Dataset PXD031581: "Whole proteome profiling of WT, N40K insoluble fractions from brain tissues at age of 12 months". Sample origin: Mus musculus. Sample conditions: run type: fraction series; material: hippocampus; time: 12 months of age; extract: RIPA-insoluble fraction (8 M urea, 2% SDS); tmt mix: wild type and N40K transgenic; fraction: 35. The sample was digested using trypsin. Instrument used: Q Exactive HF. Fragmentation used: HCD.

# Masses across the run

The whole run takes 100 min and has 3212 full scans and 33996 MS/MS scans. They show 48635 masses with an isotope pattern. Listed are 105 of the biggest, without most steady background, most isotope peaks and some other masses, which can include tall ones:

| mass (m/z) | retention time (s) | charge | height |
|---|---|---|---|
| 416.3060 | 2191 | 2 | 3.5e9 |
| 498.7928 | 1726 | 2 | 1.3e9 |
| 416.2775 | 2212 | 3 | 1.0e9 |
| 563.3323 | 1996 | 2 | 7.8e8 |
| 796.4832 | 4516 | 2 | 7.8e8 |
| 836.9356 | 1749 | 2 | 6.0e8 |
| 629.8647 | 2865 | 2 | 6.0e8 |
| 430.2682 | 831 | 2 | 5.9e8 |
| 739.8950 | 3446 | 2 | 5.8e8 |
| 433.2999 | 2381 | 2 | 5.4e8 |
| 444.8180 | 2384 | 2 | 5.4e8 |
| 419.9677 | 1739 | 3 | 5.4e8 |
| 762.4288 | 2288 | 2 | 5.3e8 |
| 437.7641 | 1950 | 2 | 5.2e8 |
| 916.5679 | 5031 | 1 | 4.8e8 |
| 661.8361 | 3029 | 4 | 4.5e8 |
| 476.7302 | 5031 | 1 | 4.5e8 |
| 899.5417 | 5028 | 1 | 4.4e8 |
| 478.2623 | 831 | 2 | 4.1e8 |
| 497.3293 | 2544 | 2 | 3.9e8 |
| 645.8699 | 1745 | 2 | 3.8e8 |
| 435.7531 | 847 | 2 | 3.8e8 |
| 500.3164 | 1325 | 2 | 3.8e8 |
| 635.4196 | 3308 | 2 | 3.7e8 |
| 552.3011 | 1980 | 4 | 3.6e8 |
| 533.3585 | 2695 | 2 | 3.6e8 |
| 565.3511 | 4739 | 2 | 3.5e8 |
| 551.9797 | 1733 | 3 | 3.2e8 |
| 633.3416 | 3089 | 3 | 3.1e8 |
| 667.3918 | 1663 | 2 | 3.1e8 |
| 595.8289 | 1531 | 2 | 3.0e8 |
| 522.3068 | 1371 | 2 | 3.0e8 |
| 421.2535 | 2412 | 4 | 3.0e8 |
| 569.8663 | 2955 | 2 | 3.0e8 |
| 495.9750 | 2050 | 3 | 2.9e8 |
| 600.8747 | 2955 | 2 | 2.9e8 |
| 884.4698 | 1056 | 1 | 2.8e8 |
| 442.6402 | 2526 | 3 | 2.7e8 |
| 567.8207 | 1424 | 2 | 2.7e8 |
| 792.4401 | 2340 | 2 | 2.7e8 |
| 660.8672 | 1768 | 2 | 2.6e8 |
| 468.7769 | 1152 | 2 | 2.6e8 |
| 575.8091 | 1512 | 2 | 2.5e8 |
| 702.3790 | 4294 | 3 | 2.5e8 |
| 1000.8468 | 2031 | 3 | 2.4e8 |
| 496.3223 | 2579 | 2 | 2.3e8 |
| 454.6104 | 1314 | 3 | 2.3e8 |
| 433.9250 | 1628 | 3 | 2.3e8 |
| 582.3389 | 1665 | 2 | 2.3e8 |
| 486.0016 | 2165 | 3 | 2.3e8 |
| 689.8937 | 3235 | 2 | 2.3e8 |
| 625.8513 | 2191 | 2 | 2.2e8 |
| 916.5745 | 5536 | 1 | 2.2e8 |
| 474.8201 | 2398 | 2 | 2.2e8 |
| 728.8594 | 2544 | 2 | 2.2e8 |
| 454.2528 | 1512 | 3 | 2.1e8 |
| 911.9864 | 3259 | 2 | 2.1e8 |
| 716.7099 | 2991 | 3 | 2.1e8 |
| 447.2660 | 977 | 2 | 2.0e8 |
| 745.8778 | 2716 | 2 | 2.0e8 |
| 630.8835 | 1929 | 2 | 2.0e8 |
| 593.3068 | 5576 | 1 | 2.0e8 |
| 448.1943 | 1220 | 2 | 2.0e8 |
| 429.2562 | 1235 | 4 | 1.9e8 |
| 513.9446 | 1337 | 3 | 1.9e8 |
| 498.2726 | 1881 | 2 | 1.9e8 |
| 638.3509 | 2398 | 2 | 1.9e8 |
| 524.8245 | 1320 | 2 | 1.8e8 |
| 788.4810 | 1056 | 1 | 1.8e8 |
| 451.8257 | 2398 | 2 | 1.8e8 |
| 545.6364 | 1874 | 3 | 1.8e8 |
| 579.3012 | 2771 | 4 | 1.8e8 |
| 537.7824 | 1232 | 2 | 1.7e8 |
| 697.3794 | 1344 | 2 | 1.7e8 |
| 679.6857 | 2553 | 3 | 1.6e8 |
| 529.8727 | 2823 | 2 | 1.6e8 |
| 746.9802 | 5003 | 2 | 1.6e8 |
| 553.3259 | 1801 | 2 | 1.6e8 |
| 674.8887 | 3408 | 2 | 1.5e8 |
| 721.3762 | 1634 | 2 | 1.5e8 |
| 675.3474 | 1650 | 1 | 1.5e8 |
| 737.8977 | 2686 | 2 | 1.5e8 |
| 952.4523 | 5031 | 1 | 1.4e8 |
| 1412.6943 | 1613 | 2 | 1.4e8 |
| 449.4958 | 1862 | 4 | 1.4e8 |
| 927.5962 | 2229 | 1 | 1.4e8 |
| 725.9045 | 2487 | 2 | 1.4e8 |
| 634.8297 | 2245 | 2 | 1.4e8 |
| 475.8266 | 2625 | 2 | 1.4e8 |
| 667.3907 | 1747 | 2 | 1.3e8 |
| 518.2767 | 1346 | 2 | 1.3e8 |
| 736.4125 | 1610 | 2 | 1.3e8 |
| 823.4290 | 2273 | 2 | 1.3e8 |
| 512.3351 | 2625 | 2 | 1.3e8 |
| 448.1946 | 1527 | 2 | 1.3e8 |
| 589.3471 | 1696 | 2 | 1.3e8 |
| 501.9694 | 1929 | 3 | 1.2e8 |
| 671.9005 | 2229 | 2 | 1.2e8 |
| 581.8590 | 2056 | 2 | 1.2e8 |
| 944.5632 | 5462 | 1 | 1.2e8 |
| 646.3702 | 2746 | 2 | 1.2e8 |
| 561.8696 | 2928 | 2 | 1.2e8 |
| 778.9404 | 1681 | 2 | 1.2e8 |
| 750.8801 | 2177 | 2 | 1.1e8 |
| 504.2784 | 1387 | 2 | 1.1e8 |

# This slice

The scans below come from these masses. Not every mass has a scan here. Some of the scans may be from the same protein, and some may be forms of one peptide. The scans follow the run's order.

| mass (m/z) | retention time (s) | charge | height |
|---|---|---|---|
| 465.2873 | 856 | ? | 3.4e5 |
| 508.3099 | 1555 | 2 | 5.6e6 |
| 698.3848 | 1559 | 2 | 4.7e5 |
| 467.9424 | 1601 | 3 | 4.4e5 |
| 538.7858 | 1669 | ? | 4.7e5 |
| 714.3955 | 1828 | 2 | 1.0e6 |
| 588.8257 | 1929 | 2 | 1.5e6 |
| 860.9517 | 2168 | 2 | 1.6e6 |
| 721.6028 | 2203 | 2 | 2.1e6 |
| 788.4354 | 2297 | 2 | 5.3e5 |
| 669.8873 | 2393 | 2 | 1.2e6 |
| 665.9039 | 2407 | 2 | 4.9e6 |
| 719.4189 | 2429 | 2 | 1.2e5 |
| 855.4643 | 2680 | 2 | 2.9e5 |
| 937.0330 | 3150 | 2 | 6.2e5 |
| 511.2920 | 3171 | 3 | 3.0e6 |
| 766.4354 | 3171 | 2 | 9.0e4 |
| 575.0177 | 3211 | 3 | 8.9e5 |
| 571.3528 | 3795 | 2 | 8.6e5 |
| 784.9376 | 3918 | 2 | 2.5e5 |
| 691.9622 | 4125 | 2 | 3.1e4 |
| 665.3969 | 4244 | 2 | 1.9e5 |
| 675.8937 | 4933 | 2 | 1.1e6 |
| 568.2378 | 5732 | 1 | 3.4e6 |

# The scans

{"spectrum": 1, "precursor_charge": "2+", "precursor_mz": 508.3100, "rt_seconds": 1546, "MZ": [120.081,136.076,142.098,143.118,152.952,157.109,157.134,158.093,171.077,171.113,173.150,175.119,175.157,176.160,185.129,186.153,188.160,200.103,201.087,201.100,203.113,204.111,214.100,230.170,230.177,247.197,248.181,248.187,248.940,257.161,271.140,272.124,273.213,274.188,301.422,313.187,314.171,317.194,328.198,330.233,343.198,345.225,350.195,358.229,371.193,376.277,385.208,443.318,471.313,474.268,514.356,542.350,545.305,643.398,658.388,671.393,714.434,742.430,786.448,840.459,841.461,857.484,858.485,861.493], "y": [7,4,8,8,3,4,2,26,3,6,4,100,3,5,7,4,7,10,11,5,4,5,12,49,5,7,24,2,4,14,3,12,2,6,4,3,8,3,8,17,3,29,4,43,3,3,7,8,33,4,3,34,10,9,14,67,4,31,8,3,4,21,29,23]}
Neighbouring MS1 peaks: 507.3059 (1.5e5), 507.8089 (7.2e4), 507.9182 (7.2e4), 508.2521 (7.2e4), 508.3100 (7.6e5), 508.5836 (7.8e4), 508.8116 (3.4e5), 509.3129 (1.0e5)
Leading candidate: (tmt)-QIAEAVR
Posterior probability: 50%
Not ruled out: (tmt)-QLAEAVR, probability 50%
Leucine and isoleucine cannot be told apart here.
Annotation for the leading candidate:
143.118	internal AV-CO
157.109	y1-H2O
157.134	internal IA-CO
158.093	y1-NH3
171.113	internal AV
175.119	y1
185.129	internal IA
201.087	internal AE
230.170	whole tag
257.161	y2-NH3
272.124	internal AEA
274.188	y2
314.171	internal IAE
328.198	y3-NH3
330.233	a1
345.225	y3
358.229	b1
371.193	internal AEAV
385.208	internal IAEA
443.318	a2
471.313	b2
474.268	y4
514.356	a3
542.350	b3
545.305	y5
643.398	a4
658.388	y6
671.393	b4
714.434	a5
742.430	b5

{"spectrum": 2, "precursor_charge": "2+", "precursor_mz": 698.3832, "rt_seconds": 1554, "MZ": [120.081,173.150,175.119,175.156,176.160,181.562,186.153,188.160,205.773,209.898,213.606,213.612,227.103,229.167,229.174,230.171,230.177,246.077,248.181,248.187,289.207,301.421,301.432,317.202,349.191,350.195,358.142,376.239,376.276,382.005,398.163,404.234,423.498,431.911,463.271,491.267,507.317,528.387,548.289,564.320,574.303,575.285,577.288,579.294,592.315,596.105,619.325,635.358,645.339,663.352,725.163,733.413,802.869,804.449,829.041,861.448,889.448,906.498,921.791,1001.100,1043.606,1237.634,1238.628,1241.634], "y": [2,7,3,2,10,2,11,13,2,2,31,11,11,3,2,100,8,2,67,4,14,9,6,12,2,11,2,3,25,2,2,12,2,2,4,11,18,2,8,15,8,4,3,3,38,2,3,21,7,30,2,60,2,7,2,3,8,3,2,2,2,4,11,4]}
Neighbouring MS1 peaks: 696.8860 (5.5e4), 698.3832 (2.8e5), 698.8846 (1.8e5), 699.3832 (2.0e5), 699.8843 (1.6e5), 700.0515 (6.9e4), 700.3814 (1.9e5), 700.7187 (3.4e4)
Leading candidate: (tmt)-SSSTAPEMK(tmt)
Posterior probability: 99%
Not ruled out: none in contention
Annotation:
230.171	whole tag
289.207	a1
317.202	b1
358.142	internal PEM
376.239	a2
376.276	y1
404.234	b2
463.271	a3
491.267	b3
507.317	y2
564.320	a4
574.303	b4-H2O
592.315	b4
635.358	a5
645.339	b5-H2O
663.352	b5
733.413	y4
804.449	y5
861.448	a7
889.448	b7

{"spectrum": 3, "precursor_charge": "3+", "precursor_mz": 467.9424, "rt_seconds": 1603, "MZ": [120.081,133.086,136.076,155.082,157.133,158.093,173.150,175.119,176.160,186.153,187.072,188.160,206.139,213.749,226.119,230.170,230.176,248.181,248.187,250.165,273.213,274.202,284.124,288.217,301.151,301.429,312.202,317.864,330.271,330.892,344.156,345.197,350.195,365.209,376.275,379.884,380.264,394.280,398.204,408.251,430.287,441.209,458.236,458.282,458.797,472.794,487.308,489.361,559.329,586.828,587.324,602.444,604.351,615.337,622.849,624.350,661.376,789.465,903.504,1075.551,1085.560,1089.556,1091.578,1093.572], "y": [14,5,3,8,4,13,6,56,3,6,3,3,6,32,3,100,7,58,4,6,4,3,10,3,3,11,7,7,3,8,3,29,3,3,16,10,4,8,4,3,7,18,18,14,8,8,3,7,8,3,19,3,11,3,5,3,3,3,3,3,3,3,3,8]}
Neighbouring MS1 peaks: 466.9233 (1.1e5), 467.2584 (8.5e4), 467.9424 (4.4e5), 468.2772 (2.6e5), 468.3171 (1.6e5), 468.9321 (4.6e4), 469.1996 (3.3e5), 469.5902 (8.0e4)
Leading candidate: (tmt)-DLEK(tmt)PGER
Posterior probability: 99%
Not ruled out: none in contention
Annotation:
158.093	y1-NH3
175.119	y1
230.170	whole tag
284.124	internal PGE
344.156	y3-NH3
345.197	b1
408.251	y5 2+
430.287	a2
441.209	y4-NH3
458.236	y4
458.282	b2
472.794	b4 2+
559.329	a3
587.324	b3

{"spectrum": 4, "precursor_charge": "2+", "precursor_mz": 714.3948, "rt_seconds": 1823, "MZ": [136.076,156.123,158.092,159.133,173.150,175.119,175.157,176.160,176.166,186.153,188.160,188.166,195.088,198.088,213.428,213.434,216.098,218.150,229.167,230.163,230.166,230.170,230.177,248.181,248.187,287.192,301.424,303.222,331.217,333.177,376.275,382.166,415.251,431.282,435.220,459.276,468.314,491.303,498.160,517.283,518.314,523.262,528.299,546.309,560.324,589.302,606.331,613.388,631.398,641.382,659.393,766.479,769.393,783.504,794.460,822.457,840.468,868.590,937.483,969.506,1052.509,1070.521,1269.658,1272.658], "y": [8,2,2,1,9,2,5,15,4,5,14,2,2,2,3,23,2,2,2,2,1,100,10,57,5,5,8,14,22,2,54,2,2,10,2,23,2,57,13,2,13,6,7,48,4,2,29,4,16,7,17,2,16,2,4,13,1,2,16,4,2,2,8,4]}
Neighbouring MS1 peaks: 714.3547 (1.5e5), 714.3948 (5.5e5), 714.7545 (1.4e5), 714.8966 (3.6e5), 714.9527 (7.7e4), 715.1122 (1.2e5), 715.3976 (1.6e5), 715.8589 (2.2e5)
Leading candidate: (tmt)-TQSIYDDK(tmt)
Posterior probability: 99%
Not ruled out: none in contention
Annotation:
136.076	imm Y
198.088	internal QS-H2O
216.098	internal QS
230.170	whole tag
303.222	a1
331.217	b1
376.275	y1
431.282	a2
459.276	b2
491.303	y2
518.314	a3
528.299	b3-H2O
546.309	b3
589.302	y3-NH3
606.331	y3
631.398	a4
641.382	b4-H2O
659.393	b4
769.393	y4
794.460	a5
822.457	b5
937.483	b6
969.506	y6
1052.509	b7

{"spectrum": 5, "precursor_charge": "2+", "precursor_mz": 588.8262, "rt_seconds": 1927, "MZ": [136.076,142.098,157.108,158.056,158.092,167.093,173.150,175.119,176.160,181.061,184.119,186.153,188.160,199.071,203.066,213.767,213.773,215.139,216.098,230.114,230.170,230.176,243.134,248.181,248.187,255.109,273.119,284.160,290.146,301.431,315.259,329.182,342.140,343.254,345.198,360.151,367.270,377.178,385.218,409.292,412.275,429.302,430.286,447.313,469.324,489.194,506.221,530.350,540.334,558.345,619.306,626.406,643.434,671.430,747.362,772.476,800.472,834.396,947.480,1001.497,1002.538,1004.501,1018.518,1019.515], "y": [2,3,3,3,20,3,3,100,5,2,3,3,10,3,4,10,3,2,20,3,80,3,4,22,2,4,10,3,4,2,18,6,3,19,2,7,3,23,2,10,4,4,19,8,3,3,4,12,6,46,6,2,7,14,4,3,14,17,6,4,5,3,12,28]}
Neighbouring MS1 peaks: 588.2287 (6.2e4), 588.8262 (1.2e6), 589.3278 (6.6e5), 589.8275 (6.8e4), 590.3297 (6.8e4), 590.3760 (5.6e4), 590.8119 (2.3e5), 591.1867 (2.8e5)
Leading candidate: (tmt)-LSQIESDR
Posterior probability: 99%
Not ruled out: none in contention
Annotation:
157.108	y1-H2O
158.092	y1-NH3
175.119	y1
203.066	internal SD
215.139	internal IE-CO
216.098	internal SQ
230.170	whole tag
243.134	internal IE
273.119	y2-NH3
290.146	y2
315.259	a1
329.182	internal SQI
343.254	b1
360.151	y3-NH3
377.178	y3
412.275	b2-H2O
430.286	b2
489.194	y4-NH3
506.221	y4
530.350	a3
540.334	b3-H2O
558.345	b3
619.306	y5
643.434	a4
671.430	b4
747.362	y6
772.476	a5
800.472	b5
834.396	y7
1002.538	b7

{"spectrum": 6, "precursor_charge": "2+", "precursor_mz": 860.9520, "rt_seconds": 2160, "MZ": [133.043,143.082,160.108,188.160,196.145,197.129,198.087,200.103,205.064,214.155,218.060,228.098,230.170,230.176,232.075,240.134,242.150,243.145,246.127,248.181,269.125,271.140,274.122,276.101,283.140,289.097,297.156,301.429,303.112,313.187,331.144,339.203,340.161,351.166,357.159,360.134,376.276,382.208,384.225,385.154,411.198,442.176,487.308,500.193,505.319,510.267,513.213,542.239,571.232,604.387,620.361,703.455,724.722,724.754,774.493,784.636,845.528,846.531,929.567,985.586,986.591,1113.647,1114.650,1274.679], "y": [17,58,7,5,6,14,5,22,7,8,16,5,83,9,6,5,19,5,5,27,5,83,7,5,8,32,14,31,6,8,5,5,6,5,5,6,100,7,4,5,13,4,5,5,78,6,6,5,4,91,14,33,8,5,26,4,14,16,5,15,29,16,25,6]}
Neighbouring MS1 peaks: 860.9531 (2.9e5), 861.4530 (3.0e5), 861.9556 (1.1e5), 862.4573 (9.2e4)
Leading candidate: AAQLC(cam)GAGM(ox)AAVVEK(tmt)
Posterior probability: 99%
Not ruled out: none in contention
Annotation:
133.043	imm C(cam)
143.082	b2
200.103	internal AQ
205.064	internal GM(ox)
214.155	internal QL-CO
218.060	internal C(cam)G
230.170	whole tag
242.150	internal QL
243.145	a3
246.127	internal LC(cam)-CO
271.140	b3
274.122	internal LC(cam)
276.101	internal AGM(ox)
289.097	internal C(cam)GA
313.187	internal AQL
331.144	internal LC(cam)G
376.276	y1
384.225	b4
487.308	y2-H2O
505.319	y2
604.387	y3
703.455	y4
774.493	y5
845.528	y6
985.586	y8-CH4SO
1113.647	y10-CH4SO

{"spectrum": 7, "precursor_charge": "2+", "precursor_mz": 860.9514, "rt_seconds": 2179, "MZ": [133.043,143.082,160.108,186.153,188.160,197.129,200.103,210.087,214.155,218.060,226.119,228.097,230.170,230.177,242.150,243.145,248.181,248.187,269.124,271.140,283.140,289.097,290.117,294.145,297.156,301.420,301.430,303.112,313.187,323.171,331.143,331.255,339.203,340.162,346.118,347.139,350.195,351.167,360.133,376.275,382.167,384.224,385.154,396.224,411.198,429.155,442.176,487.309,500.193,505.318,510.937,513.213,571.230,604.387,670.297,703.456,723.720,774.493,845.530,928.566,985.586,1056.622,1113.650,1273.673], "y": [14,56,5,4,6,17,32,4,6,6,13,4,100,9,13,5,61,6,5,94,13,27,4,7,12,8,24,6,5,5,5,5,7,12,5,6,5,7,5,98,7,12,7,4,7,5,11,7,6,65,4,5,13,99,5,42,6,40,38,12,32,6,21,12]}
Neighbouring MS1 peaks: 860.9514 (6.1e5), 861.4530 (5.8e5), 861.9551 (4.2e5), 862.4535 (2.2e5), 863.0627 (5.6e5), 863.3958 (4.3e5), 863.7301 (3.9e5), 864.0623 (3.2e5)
Same precursor as scan 6 and at about the same time. Recurring here: that scan's b3, b4, y1, y2, y3, y4, y5 and y6.
Leading candidate: AAQLC(cam)GAGM(ox)AAVVEK(tmt)
Posterior probability: 99%
Not ruled out: none in contention
Annotation:
133.043	imm C(cam)
143.082	b2
200.103	internal AQ
214.155	internal QL-CO
218.060	internal C(cam)G
230.170	whole tag
242.150	internal QL
243.145	a3
271.140	b3
289.097	internal C(cam)GA
290.117	internal M(ox)AA
313.187	internal AQL
331.143	internal LC(cam)G
346.118	internal C(cam)GAG
347.139	internal AGM(ox)A
376.275	y1
384.224	b4
487.309	y2-H2O
505.318	y2
604.387	y3
703.456	y4
774.493	y5
845.530	y6
928.566	y7-CH4SO
985.586	y8-CH4SO
1056.622	y9-CH4SO
1113.650	y10-CH4SO
1273.673	y11-CH4SO

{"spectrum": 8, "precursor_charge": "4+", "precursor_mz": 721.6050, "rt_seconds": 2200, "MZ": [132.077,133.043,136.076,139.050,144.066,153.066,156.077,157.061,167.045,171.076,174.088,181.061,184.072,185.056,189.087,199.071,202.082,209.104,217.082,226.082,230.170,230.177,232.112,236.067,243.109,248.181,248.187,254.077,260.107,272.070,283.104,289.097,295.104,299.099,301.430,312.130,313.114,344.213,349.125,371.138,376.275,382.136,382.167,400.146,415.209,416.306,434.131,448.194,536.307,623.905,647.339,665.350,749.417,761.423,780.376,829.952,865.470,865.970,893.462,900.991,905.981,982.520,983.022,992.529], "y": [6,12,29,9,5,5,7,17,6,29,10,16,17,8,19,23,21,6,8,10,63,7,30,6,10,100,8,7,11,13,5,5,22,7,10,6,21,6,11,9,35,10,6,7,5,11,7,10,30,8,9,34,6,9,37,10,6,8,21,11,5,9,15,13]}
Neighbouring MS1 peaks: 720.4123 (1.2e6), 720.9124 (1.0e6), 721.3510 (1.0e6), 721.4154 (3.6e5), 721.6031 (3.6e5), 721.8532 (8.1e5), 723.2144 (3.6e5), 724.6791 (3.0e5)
Leading candidate: (tmt)-ESNSNQC(cam)VYAAHNSVVIDEC(cam)K(tmt) with an M+1 precursor
Posterior probability: 85%
Not ruled out: something unlisted, probability 15%
Annotation:
133.043	imm C(cam)
136.076	imm Y
230.170	whole tag
376.275	y1
536.307	y2
647.339	y3-H2O
665.350	y3
780.376	y4
893.462	y5
992.529	y6

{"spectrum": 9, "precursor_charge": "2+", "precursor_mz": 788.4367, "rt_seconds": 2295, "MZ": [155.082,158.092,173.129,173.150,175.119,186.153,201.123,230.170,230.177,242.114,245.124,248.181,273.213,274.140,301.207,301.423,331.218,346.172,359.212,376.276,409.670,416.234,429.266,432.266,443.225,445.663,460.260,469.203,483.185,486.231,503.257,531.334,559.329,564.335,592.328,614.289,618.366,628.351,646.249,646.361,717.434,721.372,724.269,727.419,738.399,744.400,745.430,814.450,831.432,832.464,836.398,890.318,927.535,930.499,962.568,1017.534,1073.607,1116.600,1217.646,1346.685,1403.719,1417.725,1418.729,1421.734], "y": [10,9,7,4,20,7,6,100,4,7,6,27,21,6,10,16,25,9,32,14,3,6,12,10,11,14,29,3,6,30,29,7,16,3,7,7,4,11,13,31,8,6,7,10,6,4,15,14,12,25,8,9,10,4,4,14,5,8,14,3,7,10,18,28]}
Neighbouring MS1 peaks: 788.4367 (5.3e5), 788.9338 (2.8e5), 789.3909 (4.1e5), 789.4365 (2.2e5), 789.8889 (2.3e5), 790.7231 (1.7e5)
Leading candidate: (tmt)-ETVSVSLQPGSSR
Posterior probability: 90%
Not ruled out: none in contention
Annotation:
155.082	internal PG
158.092	y1-NH3
173.129	internal TV-CO
175.119	y1
201.123	internal TV
230.170	whole tag
242.114	internal PGS
245.124	y2-NH3
274.140	internal SVS
331.218	a1
359.212	b1
432.266	a2
460.260	b2
486.231	y5-NH3
503.257	y5
531.334	a3
559.329	b3
614.289	y6-NH3
618.366	a4
628.351	b4-H2O
646.361	b4
717.434	a5
727.419	b5-H2O
744.400	y7
745.430	b5
814.450	b6-H2O
831.432	y8
832.464	b6
927.535	b7-H2O
930.499	y9
1017.534	y10
1073.607	b8
1116.600	y11
1217.646	y12

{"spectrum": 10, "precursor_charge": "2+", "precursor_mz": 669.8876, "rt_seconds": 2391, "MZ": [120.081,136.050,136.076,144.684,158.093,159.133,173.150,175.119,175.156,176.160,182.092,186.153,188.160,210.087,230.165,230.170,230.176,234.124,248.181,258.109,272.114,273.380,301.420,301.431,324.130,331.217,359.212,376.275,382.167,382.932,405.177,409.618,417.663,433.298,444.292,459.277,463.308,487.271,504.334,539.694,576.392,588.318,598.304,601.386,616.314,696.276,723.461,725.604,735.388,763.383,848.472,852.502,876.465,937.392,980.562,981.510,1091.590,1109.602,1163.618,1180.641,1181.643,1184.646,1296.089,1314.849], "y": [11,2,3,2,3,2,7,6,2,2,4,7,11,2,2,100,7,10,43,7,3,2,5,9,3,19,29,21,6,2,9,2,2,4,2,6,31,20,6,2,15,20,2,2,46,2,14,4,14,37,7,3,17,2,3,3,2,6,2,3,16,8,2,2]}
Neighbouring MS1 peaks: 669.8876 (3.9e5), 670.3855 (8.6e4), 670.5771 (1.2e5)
Leading candidate: (tmt)-EQEFISK(tmt)
Posterior probability: 99%
Not ruled out: none in contention
Annotation:
120.081	imm F
230.170	whole tag
258.109	internal QE
331.217	a1
359.212	b1
376.275	y1
405.177	internal QEF
459.277	a2
463.308	y2
487.271	b2
576.392	y3
588.318	a3
598.304	b3-H2O
616.314	b3
723.461	y4
735.388	a4
763.383	b4
848.472	a5
852.502	y5
876.465	b5
980.562	y6

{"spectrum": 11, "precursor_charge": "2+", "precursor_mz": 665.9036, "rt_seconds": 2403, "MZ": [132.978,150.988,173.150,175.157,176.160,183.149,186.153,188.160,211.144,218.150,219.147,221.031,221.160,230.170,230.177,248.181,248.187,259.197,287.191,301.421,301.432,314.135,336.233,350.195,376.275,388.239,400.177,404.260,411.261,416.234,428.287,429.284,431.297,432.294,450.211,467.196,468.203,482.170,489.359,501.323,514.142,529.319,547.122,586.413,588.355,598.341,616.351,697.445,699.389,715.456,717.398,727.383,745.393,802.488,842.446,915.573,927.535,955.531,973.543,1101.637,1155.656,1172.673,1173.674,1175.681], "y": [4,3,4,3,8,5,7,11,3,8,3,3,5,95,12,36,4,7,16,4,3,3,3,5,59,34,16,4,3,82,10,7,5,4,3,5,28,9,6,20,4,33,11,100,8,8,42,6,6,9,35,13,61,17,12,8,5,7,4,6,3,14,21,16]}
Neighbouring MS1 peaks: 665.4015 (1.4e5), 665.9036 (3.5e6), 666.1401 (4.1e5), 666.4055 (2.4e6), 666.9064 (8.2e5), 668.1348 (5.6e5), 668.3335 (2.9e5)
Leading candidate: (tmt)-GQ(deam)ISEPLK(tmt)
Posterior probability: 99%
Not ruled out: none in contention
Annotation:
183.149	internal PL-CO
211.144	internal PL
230.170	whole tag
259.197	a1
287.191	b1
314.135	internal SEP
376.275	y1
388.239	a2
416.234	b2
489.359	y2
501.323	a3
529.319	b3
586.413	y3
588.355	a4
598.341	b4-H2O
616.351	b4
697.445	y4-H2O
715.456	y4
717.398	a5
727.383	b5-H2O
745.393	b5
802.488	y5
842.446	b6
915.573	y6
927.535	a7
955.531	b7

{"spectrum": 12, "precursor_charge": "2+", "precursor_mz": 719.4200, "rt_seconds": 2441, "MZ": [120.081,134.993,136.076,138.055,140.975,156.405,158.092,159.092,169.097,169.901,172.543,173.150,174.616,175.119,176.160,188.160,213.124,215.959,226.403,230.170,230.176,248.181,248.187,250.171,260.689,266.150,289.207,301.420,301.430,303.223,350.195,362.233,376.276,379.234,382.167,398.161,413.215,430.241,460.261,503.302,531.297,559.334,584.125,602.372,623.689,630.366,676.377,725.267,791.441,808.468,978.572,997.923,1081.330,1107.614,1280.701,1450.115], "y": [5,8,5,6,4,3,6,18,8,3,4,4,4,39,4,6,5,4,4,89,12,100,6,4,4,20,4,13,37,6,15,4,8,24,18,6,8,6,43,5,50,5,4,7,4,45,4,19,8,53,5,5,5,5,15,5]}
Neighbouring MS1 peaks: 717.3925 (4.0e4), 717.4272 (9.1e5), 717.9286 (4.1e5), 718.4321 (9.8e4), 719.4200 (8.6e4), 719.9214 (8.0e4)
Leading candidate: (tmt)-TEAVPPALPASR
Posterior probability: 99%
Not ruled out: none in contention
Annotation:
158.092	y1-NH3
175.119	y1
230.170	whole tag
266.150	internal PPA
303.223	a1
379.234	internal PPAL
413.215	y4-NH3
430.241	y4
460.261	b2
503.302	a3
531.297	b3
602.372	a4
630.366	b4
791.441	y8-NH3
808.468	y8
978.572	y10
1107.614	y11

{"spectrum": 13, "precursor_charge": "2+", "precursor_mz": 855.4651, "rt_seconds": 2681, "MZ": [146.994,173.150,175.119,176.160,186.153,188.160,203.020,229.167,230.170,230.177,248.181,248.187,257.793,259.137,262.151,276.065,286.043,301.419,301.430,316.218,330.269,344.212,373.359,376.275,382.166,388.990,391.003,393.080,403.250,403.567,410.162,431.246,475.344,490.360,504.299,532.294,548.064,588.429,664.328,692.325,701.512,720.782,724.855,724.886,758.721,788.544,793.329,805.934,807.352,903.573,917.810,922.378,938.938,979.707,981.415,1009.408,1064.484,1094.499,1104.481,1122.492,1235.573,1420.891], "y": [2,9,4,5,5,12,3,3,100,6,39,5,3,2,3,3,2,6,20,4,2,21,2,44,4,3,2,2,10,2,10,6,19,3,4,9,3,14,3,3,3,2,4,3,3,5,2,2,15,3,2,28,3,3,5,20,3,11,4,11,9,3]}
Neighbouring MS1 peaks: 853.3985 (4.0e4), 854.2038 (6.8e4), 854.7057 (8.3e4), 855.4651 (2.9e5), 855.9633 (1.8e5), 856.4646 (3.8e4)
Leading candidate: (tmt)-NSTC(cam)DDSILVK(tmt)
Posterior probability: 99%
Not ruled out: none in contention
Annotation:
230.170	whole tag
276.065	internal C(cam)D
316.218	a1
344.212	b1
376.275	y1
403.250	a2
431.246	b2
475.344	y2
504.299	a3
532.294	b3
588.429	y3
664.328	a4
692.325	b4
701.512	y4
788.544	y5
807.352	b5
903.573	y6
922.378	b6
981.415	a7
1009.408	b7
1094.499	a8
1104.481	b8-H2O
1122.492	b8
1235.573	b9

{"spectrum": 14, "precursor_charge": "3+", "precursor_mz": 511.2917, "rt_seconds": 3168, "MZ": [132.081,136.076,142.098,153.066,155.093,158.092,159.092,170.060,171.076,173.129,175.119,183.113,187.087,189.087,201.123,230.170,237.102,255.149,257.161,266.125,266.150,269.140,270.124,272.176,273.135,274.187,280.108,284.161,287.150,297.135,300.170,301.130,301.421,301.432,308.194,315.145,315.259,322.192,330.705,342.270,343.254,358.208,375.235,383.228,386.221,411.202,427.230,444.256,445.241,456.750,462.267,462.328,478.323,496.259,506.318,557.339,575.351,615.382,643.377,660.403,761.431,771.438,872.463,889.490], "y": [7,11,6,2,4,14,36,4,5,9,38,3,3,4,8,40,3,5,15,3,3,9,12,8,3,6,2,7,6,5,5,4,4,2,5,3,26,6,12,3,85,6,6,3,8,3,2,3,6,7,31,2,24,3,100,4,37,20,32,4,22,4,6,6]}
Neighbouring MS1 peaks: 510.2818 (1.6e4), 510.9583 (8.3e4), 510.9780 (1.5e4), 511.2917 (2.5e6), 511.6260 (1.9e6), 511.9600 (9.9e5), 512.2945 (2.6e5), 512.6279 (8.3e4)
Leading candidate: (tmt)-LYHQWLSTVR
Posterior probability: 99%
Not ruled out: none in contention
Annotation:
136.076	imm Y
158.092	y1-NH3
159.092	imm W
171.076	internal ST-H2O
173.129	internal LS-CO
175.119	y1
183.113	internal LS-H2O
189.087	internal ST
201.123	internal LS
230.170	whole tag
257.161	y2-NH3
266.125	internal HQ
272.176	internal WL-CO
273.135	internal YH-CO
274.187	y2
287.150	internal QW-CO
300.170	internal WL
301.130	internal YH
315.145	internal QW
315.259	a1
322.192	b3 2+
343.254	b1
358.208	y3-NH3
375.235	y3
386.221	b4 2+
444.256	y4-H2O
462.267	y4
478.323	a2
506.318	b2
557.339	y5-H2O
575.351	y5
615.382	a3
643.377	b3
761.431	y6
771.438	b4
872.463	y7-NH3
889.490	y7

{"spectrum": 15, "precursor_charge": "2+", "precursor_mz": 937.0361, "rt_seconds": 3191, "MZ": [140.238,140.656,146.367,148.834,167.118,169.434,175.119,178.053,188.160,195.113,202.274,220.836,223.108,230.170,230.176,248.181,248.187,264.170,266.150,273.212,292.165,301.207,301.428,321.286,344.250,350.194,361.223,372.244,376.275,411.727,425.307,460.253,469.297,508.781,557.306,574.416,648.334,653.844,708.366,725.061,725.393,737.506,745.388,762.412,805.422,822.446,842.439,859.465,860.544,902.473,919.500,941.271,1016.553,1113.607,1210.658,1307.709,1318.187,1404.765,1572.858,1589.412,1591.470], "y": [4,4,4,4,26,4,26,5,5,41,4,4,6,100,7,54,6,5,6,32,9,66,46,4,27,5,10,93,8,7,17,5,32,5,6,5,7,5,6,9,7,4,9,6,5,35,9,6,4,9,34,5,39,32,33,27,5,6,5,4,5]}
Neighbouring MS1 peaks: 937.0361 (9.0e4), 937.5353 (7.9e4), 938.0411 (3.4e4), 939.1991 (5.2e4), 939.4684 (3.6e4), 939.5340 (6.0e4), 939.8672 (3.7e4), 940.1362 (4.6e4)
Leading candidate: (tmt)-AAPPPPPPPPPPLGADR
Posterior probability: 99%
Not ruled out: none in contention
Annotation:
167.118	internal PP-CO
175.119	y1
195.113	internal PP
230.170	whole tag
266.150	internal APP
273.212	a1
292.165	internal PPP
301.207	b1
344.250	a2
372.244	b2
411.727	y8 2+
460.253	y9 2+
469.297	b3
508.781	y10 2+
557.306	y11 2+
708.366	y7-NH3
725.393	y7
805.422	y8-NH3
822.446	y8
902.473	y9-NH3
919.500	y9
1016.553	y10
1113.607	y11
1210.658	y12
1307.709	y13
1404.765	y14
1572.858	y16

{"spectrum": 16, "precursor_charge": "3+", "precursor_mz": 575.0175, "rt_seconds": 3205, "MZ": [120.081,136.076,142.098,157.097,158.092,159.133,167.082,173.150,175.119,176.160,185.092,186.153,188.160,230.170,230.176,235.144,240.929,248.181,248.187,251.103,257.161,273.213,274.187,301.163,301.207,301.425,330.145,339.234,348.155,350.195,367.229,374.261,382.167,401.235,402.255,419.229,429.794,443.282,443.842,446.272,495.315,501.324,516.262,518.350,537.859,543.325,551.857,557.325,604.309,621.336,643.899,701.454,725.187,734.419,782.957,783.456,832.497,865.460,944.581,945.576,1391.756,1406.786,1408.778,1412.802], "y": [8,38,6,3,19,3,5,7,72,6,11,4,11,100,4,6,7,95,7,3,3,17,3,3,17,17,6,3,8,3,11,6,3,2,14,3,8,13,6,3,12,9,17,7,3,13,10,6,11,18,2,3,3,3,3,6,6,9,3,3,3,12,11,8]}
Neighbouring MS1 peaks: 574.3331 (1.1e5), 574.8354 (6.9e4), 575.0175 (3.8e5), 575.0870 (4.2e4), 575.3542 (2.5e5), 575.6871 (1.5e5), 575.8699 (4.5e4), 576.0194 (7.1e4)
Leading candidate: (tmt)-ATVK(tmt)MLPSYVR
Posterior probability: 99%
Not ruled out: none in contention
Annotation:
136.076	imm Y
158.092	y1-NH3
175.119	y1
230.170	whole tag
257.161	y2-NH3
273.213	a1
274.187	y2
301.207	b1
330.145	internal PSY-H2O
348.155	internal PSY
374.261	a2
402.255	b2
429.794	b4 2+
495.315	b5 2+
501.324	b3
551.857	b6 2+
604.309	y5-NH3
621.336	y5
643.899	b8 2+
701.454	internal VK(tmt)ML
734.419	y6
865.460	y7

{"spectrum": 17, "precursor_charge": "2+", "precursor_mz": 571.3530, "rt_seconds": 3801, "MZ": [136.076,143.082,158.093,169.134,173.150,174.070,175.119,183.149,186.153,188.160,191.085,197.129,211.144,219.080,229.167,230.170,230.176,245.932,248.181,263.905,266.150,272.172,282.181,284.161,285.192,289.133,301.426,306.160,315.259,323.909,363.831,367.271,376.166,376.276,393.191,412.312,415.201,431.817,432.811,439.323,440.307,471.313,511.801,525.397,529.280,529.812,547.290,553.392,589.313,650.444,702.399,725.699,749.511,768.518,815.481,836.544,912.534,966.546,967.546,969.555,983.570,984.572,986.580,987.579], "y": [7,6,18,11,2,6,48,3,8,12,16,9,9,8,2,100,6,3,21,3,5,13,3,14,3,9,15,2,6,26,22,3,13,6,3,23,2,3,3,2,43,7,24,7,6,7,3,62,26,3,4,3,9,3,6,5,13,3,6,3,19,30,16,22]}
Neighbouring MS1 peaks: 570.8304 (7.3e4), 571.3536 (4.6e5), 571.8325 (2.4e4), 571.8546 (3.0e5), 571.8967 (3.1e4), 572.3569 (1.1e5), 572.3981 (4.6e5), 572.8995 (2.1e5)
Leading candidate: (tmt)-PLLPVSMR
Posterior probability: 99%
Not ruled out: none in contention
Annotation:
158.093	y1-NH3
175.119	y1
230.170	whole tag
266.150	internal PVS-H2O
284.161	internal PVS
289.133	y2-NH3
306.160	y2
376.166	y3-NH3
393.191	y3
412.312	a2
415.201	internal PVSM
440.307	b2
525.397	a3
553.392	b3
589.313	y5
650.444	b4
702.399	y6
749.511	b5
815.481	y7
836.544	b6

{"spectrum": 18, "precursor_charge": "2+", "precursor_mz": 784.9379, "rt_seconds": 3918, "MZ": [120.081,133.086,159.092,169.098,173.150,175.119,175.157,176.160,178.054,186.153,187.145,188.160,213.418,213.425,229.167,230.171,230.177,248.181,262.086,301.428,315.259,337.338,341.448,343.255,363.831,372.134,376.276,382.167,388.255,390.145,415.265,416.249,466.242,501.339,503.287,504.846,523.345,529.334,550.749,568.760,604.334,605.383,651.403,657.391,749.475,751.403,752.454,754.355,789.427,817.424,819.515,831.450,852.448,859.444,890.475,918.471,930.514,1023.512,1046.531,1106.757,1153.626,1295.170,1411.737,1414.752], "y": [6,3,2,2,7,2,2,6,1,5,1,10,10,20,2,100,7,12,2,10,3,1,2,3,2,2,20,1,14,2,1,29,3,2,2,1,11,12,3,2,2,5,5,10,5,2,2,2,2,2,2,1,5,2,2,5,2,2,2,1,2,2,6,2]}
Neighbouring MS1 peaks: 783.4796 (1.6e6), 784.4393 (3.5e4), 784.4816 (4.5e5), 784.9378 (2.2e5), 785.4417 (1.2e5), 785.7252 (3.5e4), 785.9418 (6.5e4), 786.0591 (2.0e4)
Leading candidate: (tmt)-WLQC(cam)TQFK(tmt)
Posterior probability: 99%
Not ruled out: none in contention
Annotation:
120.081	imm F
159.092	imm W
230.171	whole tag
372.134	internal QC(cam)T-H2O
376.276	y1
388.255	a1
390.145	internal QC(cam)T
416.249	b1
501.339	a2
523.345	y2
529.334	b2
651.403	y3
657.391	b3
752.454	y4
789.427	a4
817.424	b4
890.475	a5
918.471	b5
1023.512	y6-NH3
1046.531	b6
1153.626	y7

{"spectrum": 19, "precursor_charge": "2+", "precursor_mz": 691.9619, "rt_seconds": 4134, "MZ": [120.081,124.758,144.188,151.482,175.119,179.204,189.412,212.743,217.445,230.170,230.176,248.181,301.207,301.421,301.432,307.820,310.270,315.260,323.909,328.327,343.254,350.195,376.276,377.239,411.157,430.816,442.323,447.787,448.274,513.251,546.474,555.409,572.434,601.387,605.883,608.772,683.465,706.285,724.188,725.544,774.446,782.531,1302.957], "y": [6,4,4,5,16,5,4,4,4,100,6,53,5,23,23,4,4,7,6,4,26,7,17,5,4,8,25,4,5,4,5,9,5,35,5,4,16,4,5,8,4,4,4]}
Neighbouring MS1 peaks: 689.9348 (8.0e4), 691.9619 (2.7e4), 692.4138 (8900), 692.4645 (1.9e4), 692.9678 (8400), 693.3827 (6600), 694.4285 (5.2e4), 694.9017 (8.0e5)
Leading candidate: (tmt)-IVLQVPAGK(tmt)
Posterior probability: 99%
Not ruled out: none in contention
Annotation:
230.170	whole tag
315.260	a1
343.254	b1
376.276	y1
442.323	b2
555.409	b3
601.387	y4
683.465	b4
782.531	b5

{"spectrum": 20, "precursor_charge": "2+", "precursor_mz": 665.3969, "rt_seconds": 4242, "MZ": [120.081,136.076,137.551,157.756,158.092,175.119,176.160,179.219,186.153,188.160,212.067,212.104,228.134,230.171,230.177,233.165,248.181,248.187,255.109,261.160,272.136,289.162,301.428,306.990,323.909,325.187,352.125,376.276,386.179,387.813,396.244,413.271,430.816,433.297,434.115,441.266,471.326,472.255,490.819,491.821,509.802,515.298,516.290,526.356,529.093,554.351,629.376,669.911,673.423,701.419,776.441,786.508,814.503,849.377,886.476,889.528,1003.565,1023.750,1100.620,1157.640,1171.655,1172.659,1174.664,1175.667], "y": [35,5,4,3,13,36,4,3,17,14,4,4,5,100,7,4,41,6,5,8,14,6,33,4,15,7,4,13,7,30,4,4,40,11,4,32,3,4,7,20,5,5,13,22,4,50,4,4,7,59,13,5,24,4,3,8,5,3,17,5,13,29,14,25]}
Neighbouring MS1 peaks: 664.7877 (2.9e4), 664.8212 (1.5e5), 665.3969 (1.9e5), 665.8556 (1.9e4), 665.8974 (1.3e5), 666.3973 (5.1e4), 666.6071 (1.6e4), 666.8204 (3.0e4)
Leading candidate: (tmt)-PNIFILNNR
Posterior probability: 99%
Not ruled out: none in contention
Annotation:
120.081	imm F
158.092	y1-NH3
175.119	y1
230.171	whole tag
272.136	y2-NH3
289.162	y2
386.179	y3-NH3
413.271	a2
441.266	b2
516.290	y4
526.356	a3
554.351	b3
629.376	y5
673.423	a4
701.419	b4
776.441	y6
786.508	a5
814.503	b5
889.528	y7
1003.565	y8

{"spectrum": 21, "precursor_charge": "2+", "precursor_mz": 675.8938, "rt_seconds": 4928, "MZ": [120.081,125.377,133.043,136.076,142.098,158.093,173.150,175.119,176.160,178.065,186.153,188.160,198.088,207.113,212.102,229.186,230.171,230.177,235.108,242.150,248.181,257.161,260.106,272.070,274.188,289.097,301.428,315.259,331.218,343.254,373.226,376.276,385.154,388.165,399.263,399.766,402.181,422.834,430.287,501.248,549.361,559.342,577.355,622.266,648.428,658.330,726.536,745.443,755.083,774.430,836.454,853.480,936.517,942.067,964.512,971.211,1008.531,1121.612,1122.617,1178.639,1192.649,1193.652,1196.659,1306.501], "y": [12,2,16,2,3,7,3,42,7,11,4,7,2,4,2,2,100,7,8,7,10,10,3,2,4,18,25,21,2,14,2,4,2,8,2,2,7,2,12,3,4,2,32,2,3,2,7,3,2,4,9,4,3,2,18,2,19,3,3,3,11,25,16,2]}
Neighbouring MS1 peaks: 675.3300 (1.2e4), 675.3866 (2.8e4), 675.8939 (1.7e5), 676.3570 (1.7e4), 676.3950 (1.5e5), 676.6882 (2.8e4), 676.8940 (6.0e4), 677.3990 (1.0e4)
Leading candidate: (tmt)-ISFVC(cam)QIVR
Posterior probability: 99%
Not ruled out: none in contention
Annotation:
120.081	imm F
133.043	imm C(cam)
158.093	y1-NH3
175.119	y1
230.171	whole tag
257.161	y2-NH3
274.188	y2
315.259	a1
343.254	b1
388.165	internal VC(cam)Q
402.181	internal C(cam)QI
430.287	b2
501.248	internal VC(cam)QI
549.361	a3
559.342	b3-H2O
577.355	b3
658.330	y5-NH3
774.430	y6
836.454	b5
936.517	a6
964.512	b6
1008.531	y8

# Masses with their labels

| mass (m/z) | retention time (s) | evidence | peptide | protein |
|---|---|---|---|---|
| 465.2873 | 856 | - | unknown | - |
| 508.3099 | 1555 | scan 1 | (tmt)-QIAEAVR (I or L uncertain) | Mfn2 (or a close relative) |
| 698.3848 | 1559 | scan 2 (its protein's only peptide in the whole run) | (tmt)-SSSTAPEMK(tmt) | Tcf20 (rests on one peptide) |
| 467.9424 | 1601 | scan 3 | (tmt)-DLEK(tmt)PGER | Cracd |
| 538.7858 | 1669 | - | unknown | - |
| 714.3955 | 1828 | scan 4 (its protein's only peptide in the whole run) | (tmt)-TQSIYDDK(tmt) | Slc1a2 (rests on one peptide) |
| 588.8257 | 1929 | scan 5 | (tmt)-LSQIESDR | Hk1 (or a close relative) |
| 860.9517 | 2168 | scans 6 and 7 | AAQLC(cam)GAGM(ox)AAVVEK(tmt) | Hk1 |
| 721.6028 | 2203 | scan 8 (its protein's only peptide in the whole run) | (tmt)-ESNSNQC(cam)VYAAHNSVVIDEC(cam)K(tmt) with an M+1 precursor | Slc1a2 (rests on one peptide) |
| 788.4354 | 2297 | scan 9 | (tmt)-ETVSVSLQPGSSR | Cracd |
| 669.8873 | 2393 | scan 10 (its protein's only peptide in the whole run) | (tmt)-EQEFISK(tmt) | Usp34 (rests on one peptide) |
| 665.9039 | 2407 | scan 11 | (tmt)-GQ(deam)ISEPLK(tmt) | Hk1 |
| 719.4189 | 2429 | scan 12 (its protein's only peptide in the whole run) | (tmt)-TEAVPPALPASR | Panx2 (rests on one peptide) |
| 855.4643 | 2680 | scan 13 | (tmt)-NSTC(cam)DDSILVK(tmt) | Hk1 |
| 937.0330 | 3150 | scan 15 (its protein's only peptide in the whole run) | (tmt)-AAPPPPPPPPPPLGADR | Ppp3cb (rests on one peptide) |
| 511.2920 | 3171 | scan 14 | (tmt)-LYHQWLSTVR | Dennd1a |
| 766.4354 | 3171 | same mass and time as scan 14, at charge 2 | (tmt)-LYHQWLSTVR | Dennd1a |
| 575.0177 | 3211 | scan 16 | (tmt)-ATVK(tmt)MLPSYVR | Hk1 |
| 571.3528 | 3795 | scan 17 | (tmt)-PLLPVSMR | Mfn2 |
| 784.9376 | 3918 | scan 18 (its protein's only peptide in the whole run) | (tmt)-WLQC(cam)TQFK(tmt) | Unc79 (rests on one peptide) |
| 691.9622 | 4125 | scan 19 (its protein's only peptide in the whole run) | (tmt)-IVLQVPAGK(tmt) | Vps13b (rests on one peptide) |
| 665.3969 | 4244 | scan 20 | (tmt)-PNIFILNNR | Mfn2 (or a close relative) |
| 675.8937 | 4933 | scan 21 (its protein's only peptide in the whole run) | (tmt)-ISFVC(cam)QIVR | Dock1 (rests on one peptide) |
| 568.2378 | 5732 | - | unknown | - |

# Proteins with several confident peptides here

- Scans 1, 17 and 20: 3 peptides of Mitofusin-2 (Mfn2, Q80U63). These scans cover residues 251-259, 367-373 and 503-510 of its 757 residues. 2 of the peptides could also come from a close relative.
- Scans 3 and 9: 2 peptides of Capping protein-inhibiting regulator of actin dynamics (Cracd, Q5PR69). These scans cover residues 515-522 and 1183-1195 of its 1291 residues.
- Scans 4 and 8: 2 peptides of Excitatory amino acid transporter 2 (Slc1a2, P43006). These scans cover residues 518-525 and 529-549 of its 572 residues.
- Scans 5, 6, 7, 11, 13 and 16: 5 peptides of Hexokinase-1 (Hk1, P17710). These scans cover residues 563-573, 826-833, 843-850, 866-876 and 886-900 of its 974 residues. 1 of the peptides could also come from a close relative.